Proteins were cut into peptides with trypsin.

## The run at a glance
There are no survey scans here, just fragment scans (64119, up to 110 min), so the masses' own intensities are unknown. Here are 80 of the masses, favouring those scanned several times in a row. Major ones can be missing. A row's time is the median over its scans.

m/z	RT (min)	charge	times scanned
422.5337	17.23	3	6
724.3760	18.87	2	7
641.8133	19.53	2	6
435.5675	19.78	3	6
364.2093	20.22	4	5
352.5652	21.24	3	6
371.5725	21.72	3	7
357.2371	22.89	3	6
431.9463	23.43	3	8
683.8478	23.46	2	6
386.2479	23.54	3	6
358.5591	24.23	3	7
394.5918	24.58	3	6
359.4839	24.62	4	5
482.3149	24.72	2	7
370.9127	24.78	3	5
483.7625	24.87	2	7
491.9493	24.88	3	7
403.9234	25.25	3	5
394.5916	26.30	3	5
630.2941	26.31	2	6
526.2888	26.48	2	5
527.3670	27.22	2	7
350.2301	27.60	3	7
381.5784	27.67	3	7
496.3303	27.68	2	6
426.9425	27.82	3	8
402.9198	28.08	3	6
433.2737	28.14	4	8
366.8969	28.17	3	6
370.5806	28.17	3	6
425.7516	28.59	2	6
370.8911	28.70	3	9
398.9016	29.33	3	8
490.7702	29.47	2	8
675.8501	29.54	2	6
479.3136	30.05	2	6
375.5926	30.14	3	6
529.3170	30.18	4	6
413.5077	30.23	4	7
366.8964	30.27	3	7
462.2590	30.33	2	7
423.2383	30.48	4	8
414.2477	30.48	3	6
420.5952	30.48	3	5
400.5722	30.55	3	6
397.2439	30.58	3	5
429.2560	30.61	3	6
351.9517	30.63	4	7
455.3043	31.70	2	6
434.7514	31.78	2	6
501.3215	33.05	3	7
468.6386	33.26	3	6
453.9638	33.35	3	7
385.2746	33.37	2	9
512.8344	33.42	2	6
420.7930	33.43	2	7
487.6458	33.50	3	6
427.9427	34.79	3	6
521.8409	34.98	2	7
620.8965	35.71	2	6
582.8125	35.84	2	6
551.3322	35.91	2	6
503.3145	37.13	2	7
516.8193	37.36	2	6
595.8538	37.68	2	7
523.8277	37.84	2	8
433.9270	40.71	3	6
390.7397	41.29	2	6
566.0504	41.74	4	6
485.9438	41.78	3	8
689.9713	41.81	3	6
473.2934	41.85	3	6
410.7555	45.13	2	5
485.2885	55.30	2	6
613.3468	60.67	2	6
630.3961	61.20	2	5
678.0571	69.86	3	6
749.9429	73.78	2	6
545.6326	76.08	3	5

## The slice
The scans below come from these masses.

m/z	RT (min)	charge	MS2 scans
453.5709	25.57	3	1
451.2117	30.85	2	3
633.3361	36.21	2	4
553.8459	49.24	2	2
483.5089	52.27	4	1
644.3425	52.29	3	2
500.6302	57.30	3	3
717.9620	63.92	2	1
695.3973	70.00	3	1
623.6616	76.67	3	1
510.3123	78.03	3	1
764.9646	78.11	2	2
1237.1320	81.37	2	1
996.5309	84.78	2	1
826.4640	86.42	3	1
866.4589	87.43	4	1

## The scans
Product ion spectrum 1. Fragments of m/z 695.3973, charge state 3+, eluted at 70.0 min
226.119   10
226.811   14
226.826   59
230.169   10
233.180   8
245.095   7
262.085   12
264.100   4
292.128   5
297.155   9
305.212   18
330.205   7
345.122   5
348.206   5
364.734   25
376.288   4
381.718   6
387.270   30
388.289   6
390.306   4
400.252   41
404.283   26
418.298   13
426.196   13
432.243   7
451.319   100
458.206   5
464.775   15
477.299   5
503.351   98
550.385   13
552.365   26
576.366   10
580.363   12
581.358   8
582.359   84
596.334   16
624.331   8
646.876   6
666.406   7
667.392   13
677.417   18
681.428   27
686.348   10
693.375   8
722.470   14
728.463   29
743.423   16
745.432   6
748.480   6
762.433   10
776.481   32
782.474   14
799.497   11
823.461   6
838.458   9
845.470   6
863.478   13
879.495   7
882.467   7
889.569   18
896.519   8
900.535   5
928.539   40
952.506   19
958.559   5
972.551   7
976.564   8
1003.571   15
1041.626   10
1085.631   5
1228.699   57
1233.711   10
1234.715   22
Proposed peptides:
  (+304.21)-VVPQAELM(+15.99)NTVMK(+304.21): high
Ions assigned:
451.319: y1
582.359: y2
681.428: y3
782.474: y4
896.519: y5
404.283: b1
503.351: b2
728.463: b4
799.497: b5
928.539: b6
1041.626: b7
879.495: y5-NH3
376.288: a1
297.155: PQA internal
426.196: PQAE internal
305.212: intact tag
Probable second peptide in the scan: (+304.21)-ITTGVLLNEDGSQK(+304.21) (3+, m/z 695.07): y3 666.406, b4 677.417, b5 776.481, y5 838.458, b6 889.569

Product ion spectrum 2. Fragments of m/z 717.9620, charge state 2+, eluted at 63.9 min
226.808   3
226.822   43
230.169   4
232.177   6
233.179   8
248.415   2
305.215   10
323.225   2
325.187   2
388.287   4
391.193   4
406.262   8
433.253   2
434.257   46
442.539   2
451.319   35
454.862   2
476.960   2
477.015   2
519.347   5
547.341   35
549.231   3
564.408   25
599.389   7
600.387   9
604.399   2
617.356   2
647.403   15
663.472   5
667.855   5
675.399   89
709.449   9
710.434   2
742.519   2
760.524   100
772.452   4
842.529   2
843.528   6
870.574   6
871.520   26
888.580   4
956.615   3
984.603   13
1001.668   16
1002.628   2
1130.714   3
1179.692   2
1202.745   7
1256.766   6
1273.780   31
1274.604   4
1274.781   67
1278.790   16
Proposed peptides:
  (+304.21)-ELQPVLK(+304.21): high
Ions assigned:
451.319: y1
564.408: y2
663.472: y3
760.524: y4
888.580: y5
1001.668: y6
434.257: b1
547.341: b2
675.399: b3
772.452: b4
871.520: b5
984.603: b6
742.519: y4-H2O
406.262: a1
519.347: a2
647.403: a3
843.528: a5
956.615: a6
709.449: prec-NH3++
325.187: QPV internal
305.215: intact tag

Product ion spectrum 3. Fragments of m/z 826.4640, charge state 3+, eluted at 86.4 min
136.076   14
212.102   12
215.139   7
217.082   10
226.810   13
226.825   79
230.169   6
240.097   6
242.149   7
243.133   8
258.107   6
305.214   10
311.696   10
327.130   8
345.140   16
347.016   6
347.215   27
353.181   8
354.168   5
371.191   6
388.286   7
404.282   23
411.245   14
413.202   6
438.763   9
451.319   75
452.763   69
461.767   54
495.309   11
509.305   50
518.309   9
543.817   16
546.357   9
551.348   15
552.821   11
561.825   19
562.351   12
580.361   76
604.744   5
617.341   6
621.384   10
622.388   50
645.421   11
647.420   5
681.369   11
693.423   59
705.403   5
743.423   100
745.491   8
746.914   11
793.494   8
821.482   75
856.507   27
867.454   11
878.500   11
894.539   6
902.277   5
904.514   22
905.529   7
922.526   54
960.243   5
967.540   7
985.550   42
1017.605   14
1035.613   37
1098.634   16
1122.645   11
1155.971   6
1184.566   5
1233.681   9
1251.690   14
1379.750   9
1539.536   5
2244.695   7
Proposed peptides:
  (+304.21)-VFAAQTLSEQIELYEK(+304.21): high
Ions assigned:
451.319: y1
580.361: y2
743.423: y3
856.507: y4
985.550: y5
1098.634: y6
404.282: b1
551.348: b2
622.388: b3
693.423: b4
821.482: b5
922.526: b6
1035.613: b7
1122.645: b8
1251.690: b9
1379.750: b10
562.351: y2-H2O
967.540: y5-H2O
904.514: b6-H2O
1017.605: b7-H2O
1233.681: b9-H2O
894.539: a6
215.139: TL internal
217.082: SE internal
240.097: EQ-H2O internal
242.149: QI internal
243.133: IE internal
258.107: EQ internal
327.130: SEQ-H2O internal
345.140: SEQ internal
353.181: EQI-H2O internal
371.191: EQI internal
136.076: imm(Y)
305.214: intact tag

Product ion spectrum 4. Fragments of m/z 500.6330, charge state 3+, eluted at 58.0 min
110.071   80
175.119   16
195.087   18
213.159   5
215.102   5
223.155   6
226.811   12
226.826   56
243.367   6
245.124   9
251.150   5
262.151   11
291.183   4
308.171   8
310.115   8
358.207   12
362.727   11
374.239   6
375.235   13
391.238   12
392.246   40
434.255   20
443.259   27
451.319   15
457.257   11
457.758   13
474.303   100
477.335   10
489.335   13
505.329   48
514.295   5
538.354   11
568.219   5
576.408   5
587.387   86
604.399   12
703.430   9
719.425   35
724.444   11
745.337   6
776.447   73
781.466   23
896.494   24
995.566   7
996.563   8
Proposed peptides:
  (+304.21)-SIVDGHIVLSR: high
Ions assigned:
175.119: y1
262.151: y2
375.235: y3
474.303: y4
587.387: y5
724.444: y6
362.727: y6++
781.466: y7
391.238: y7++
896.494: y8
995.566: y9
392.246: b1
505.329: b2
604.399: b3
719.425: b4
776.447: b5
457.257: b6++
245.124: y2-NH3
358.207: y3-NH3
477.335: a2
576.408: a3
195.087: GH internal
213.159: IV internal
215.102: VD internal
223.155: HI-CO internal
251.150: HI internal
308.171: GHI internal
310.115: DGH internal
110.071: imm(H)
457.758: b6++ M+1
996.563: y9 M+1

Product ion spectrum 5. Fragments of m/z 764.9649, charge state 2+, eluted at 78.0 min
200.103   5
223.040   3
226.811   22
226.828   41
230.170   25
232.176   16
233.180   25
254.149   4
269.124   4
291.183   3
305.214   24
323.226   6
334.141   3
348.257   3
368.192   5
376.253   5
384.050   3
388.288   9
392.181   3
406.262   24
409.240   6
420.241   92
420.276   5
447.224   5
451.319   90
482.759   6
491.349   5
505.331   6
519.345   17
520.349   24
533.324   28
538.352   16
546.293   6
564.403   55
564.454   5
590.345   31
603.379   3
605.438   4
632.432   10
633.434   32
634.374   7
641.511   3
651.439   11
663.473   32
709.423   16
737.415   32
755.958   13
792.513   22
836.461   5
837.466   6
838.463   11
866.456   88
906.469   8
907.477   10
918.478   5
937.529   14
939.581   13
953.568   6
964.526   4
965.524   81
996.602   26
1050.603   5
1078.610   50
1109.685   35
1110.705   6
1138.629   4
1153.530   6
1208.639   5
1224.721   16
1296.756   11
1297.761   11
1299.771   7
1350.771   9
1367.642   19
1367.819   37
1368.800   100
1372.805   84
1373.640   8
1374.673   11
Proposed peptides:
  (+304.21)-DLGFEVIK(+304.21): high
Ions assigned:
451.319: y1
564.403: y2
663.473: y3
792.513: y4
939.581: y5
996.602: y6
1109.685: y7
420.241: b1
533.324: b2
590.345: b3
737.415: b4
866.456: b5
965.524: b6
1078.610: b7
505.331: a2
709.423: a4
838.463: a5
937.529: a6
755.958: prec-H2O++
334.141: GFE internal
447.224: LGFE internal
305.214: intact tag

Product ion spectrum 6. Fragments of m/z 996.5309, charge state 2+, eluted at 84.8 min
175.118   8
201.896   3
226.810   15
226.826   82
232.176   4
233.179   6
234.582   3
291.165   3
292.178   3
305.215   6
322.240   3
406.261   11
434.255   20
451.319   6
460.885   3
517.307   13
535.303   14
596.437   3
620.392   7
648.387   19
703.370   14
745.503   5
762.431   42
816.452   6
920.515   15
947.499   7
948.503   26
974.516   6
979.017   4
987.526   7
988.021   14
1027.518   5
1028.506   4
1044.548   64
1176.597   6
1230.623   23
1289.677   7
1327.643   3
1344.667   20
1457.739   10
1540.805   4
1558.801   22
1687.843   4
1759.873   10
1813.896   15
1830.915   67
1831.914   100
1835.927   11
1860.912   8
Proposed peptides:
  (+304.21)-ETLNWPMIGEQLTR: high
Ions assigned:
175.118: y1
517.307: y4
703.370: y6
816.452: y7
947.499: y8
1044.548: y9
1230.623: y10
1344.667: y11
1457.739: y12
1558.801: y13
434.255: b1
535.303: b2
648.387: b3
762.431: b4
948.503: b5
1176.597: b7
1289.677: b8
1027.518: y9-NH3
1327.643: y11-NH3
406.261: a1
620.392: a3
920.515: a5
987.526: prec-H2O++
988.021: prec-NH3++
305.215: intact tag

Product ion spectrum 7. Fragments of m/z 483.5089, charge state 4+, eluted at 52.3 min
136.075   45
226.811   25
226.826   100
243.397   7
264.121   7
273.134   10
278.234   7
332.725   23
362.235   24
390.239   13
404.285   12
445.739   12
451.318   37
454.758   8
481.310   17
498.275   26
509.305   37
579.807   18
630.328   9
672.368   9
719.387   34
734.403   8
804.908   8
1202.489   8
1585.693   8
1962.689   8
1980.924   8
Proposed peptides:
  (+304.21)-GFYTYSEDGK(+304.21)R: high
Ions assigned:
332.725: y3++
390.239: y4++
454.758: y5++
498.275: y6++
579.807: y7++
630.328: y8++
362.235: b1
509.305: b2
672.368: b3
481.310: a2
734.403: EDGK(+304.21) internal
136.075: imm(Y)

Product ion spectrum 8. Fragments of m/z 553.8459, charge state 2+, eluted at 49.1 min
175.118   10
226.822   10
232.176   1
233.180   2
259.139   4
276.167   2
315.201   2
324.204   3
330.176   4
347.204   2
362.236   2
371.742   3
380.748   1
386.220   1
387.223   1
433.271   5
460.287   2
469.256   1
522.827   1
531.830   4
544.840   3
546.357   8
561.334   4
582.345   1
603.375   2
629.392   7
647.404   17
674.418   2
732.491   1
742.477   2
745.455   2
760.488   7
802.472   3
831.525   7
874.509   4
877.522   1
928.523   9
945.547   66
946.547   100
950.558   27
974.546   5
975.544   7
Proposed peptides:
  (+304.21)-GAITIATR: high
Ions assigned:
175.118: y1
276.167: y2
347.204: y3
460.287: y4
561.334: y5
674.418: y6
745.455: y7
362.236: b1
433.271: b2
546.357: b3
647.404: b4
760.488: b5
831.525: b6
259.139: y2-NH3
330.176: y3-NH3
629.392: b4-H2O
742.477: b5-H2O
732.491: a5
544.840: prec-H2O++
387.223: TIAT internal

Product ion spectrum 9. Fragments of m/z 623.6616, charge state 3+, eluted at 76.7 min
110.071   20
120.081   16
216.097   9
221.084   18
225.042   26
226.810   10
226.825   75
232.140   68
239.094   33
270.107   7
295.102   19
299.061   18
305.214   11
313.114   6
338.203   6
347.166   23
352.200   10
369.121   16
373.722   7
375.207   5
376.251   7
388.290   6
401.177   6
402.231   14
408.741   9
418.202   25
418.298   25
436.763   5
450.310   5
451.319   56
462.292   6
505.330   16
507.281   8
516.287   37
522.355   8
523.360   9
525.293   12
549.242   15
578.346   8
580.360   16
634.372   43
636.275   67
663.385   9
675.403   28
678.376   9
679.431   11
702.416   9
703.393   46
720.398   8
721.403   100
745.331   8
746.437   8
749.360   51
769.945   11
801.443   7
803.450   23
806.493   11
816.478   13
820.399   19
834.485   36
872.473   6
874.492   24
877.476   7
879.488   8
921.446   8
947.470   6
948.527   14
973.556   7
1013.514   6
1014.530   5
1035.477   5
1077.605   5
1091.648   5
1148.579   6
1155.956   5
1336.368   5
Proposed peptides:
  (+304.21)-LSESINTALSMAN(+0.98)GR: fairly high
  (+304.21)-LSESINTAISMAN(+0.98)GR: very low
Mass alone cannot separate the I and L versions.
Ions assigned, taking the likeliest candidate:
232.140: y2
347.166: y3
418.202: y4
549.242: y5
636.275: y6
749.360: y7
820.399: y8
921.446: y9
1035.477: y10
1148.579: y11
418.298: b1
505.330: b2
634.372: b3
721.403: b4
834.485: b5
948.527: b6
401.177: y4-NH3
703.393: b4-H2O
816.478: b5-H2O
806.493: a5
216.097: NT internal
305.214: intact tag

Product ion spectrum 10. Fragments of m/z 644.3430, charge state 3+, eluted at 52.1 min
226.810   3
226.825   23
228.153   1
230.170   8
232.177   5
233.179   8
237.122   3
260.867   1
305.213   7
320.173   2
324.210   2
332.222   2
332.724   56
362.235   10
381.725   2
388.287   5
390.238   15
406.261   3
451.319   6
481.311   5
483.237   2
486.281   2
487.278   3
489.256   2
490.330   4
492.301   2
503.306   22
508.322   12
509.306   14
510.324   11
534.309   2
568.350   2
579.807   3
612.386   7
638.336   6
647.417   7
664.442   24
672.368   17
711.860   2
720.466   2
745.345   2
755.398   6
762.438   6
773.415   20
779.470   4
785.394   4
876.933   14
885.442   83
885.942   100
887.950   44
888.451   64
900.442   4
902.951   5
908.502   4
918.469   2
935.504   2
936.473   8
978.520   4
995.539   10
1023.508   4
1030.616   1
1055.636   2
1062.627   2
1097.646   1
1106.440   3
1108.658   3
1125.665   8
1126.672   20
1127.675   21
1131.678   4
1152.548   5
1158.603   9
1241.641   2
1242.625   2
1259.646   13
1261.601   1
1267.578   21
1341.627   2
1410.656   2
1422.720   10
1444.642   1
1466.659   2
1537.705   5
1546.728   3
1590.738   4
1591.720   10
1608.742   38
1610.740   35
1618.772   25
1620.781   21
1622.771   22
Same neutral mass as scan 7, at another charge and at about the same time. The peaks in common include that scan's b1, b2, b3, y3++, y4++ and y7++.
Proposed peptides:
  (+304.21)-GFYTYSEDGK(+304.21)R: high
Ions assigned:
664.442: y3
332.724: y3++
779.470: y4
390.238: y4++
908.502: y5
995.539: y6
1158.603: y7
579.807: y7++
1259.646: y8
1422.720: y9
711.860: y9++
785.394: y10++
362.235: b1
509.306: b2
672.368: b3
773.415: b4
936.473: b5
1023.508: b6
1152.548: b7
1267.578: b8
647.417: y3-NH3
324.210: y3-NH3++
762.438: y4-NH3
381.725: y4-NH3++
978.520: y6-NH3
1241.641: y8-H2O
1242.625: y8-NH3
755.398: b4-H2O
918.469: b5-H2O
481.311: a2
638.336: prec-H2O+++
305.213: intact tag

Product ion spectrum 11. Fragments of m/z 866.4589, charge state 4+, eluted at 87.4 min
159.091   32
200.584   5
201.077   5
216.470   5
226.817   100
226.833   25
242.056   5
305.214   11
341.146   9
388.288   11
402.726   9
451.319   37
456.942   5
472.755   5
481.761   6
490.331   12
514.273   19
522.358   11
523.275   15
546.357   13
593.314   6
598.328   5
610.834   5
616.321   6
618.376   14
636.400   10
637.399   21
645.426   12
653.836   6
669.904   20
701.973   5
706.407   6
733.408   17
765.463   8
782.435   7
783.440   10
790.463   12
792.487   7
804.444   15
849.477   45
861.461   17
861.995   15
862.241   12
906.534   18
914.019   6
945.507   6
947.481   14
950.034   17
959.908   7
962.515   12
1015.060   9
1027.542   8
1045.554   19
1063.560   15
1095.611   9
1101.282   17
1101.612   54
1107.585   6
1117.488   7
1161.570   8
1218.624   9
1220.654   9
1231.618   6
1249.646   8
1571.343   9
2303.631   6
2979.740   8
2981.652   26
Proposed peptides:
  (+304.21)-EAIDAGTTWWEGDLFQGK(+304.21)PDWK(+304.21): high
Ions assigned:
451.319: y1
637.399: y2
849.477: y4
669.904: y6++
950.034: y11++
1107.585: y13++
618.376: b3
733.408: b4
804.444: b5
861.461: b6
962.515: b7
1063.560: b8
1249.646: b9
1045.554: b8-H2O
1231.618: b9-H2O
765.463: FQGK(+304.21) internal
159.091: imm(W)
305.214: intact tag

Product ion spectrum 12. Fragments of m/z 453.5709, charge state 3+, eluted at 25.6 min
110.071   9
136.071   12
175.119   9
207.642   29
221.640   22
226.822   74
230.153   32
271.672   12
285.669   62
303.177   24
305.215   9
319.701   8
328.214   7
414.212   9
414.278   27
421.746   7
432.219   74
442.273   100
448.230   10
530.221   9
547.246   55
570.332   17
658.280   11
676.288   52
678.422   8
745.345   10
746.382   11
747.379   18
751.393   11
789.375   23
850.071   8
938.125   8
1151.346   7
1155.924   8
Proposed peptides:
  (+304.21)-HQLEN(+0.98)EAGR: high
Ions assigned:
175.119: y1
303.177: y3
432.219: y4
547.246: y5
676.288: y6
789.375: y7
442.273: b1
221.640: b1++
570.332: b2
285.669: b2++
414.212: y4-H2O
530.221: y5-NH3
658.280: y6-H2O
414.278: a1
110.071: imm(H)
305.215: intact tag

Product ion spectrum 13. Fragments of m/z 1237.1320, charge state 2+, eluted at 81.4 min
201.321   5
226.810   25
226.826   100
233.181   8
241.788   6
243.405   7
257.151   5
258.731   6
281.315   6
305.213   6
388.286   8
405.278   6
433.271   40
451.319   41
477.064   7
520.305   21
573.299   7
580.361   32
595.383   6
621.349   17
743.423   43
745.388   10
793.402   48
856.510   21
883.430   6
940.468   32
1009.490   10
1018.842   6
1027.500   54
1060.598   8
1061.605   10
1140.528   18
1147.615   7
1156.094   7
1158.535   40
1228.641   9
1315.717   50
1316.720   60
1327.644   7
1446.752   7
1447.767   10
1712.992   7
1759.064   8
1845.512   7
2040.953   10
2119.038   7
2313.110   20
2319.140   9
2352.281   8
Proposed peptides:
  (+304.21)-QSTGDFSMPASGFLYEK(+304.21): high
Ions assigned:
451.319: y1
580.361: y2
743.423: y3
856.510: y4
1060.598: y6
1147.615: y7
1315.717: y9
1446.752: y10
433.271: b1
520.305: b2
621.349: b3
793.402: b5
940.468: b6
1027.500: b7
1158.535: b8
1009.490: b7-H2O
1140.528: b8-H2O
405.278: a1
573.299: PASGFL internal
305.213: intact tag
1061.605: y6 M+1
1316.720: y9 M+1
1447.767: y10 M+1

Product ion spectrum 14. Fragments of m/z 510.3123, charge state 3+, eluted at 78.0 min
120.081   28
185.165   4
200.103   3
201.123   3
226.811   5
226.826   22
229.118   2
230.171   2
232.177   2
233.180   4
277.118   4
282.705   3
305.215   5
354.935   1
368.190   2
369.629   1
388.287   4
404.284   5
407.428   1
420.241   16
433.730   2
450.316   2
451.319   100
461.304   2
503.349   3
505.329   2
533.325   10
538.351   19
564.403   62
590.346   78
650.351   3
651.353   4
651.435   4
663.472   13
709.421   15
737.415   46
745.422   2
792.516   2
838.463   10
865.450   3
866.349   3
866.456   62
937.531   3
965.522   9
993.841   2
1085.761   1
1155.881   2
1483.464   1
The same neutral mass as scan 5, in a different charge state and at about the same time. The peaks in common include that scan's b3, b4, b5, b6, y1, y2, y3 and y4.
Proposed peptides:
  (+304.21)-DLGFEVIK(+304.21): high
Ions assigned:
451.319: y1
564.403: y2
282.705: y2++
663.472: y3
792.516: y4
420.241: b1
533.325: b2
590.346: b3
737.415: b4
866.456: b5
965.522: b6
505.329: a2
709.421: a4
838.463: a5
937.531: a6
201.123: EV-CO internal
229.118: EV internal
277.118: FE internal
120.081: imm(F)
305.215: intact tag

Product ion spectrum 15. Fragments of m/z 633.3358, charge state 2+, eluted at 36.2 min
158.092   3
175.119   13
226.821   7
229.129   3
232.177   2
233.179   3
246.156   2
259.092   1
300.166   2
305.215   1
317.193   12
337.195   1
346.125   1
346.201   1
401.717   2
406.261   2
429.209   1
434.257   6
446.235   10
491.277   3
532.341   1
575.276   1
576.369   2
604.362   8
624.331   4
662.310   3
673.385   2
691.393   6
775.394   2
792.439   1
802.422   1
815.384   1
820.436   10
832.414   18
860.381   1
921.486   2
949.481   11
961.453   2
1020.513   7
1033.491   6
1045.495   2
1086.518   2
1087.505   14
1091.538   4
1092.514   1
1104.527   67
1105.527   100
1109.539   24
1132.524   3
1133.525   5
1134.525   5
Proposed peptides:
  (+304.21)-EGLSEEAAR: high
Ions assigned:
175.119: y1
246.156: y2
317.193: y3
446.235: y4
575.276: y5
662.310: y6
775.394: y7
832.414: y8
434.257: b1
491.277: b2
604.362: b3
691.393: b4
820.436: b5
949.481: b6
1020.513: b7
158.092: y1-NH3
229.129: y2-NH3
300.166: y3-NH3
429.209: y4-NH3
815.384: y8-NH3
673.385: b4-H2O
802.422: b5-H2O
406.261: a1
576.369: a3
792.439: a5
921.486: a6
624.331: prec-H2O++
346.125: SEE internal
305.215: intact tag

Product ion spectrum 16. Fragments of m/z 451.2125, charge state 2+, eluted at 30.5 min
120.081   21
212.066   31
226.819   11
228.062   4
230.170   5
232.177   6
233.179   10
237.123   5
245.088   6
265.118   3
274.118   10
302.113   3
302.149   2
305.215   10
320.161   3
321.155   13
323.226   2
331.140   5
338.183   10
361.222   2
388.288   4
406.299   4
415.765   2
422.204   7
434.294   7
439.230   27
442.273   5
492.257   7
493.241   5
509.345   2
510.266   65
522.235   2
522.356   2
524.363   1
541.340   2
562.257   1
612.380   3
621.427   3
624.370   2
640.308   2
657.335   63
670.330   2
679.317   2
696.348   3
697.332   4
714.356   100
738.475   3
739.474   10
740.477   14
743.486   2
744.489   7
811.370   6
Proposed peptides: no reliable match

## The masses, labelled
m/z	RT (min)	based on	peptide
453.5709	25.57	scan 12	(+304.21)-HQLEN(+0.98)EAGR
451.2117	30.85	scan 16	unassigned
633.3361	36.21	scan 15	(+304.21)-EGLSEEAAR
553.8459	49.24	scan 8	(+304.21)-GAITIATR
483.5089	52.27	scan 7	(+304.21)-GFYTYSEDGK(+304.21)R
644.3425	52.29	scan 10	(+304.21)-GFYTYSEDGK(+304.21)R
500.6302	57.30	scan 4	(+304.21)-SIVDGHIVLSR
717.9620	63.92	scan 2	(+304.21)-ELQPVLK(+304.21)
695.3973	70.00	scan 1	(+304.21)-VVPQAELM(+15.99)NTVMK(+304.21)
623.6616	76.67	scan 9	(+304.21)-LSESINTALSMAN(+0.98)GR
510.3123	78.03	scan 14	(+304.21)-DLGFEVIK(+304.21)
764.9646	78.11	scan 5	(+304.21)-DLGFEVIK(+304.21)
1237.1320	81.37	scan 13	(+304.21)-QSTGDFSMPASGFLYEK(+304.21)
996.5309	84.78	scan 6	(+304.21)-ETLNWPMIGEQLTR
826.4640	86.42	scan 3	(+304.21)-VFAAQTLSEQIELYEK(+304.21)
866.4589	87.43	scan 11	(+304.21)-EAIDAGTTWWEGDLFQGK(+304.21)PDWK(+304.21)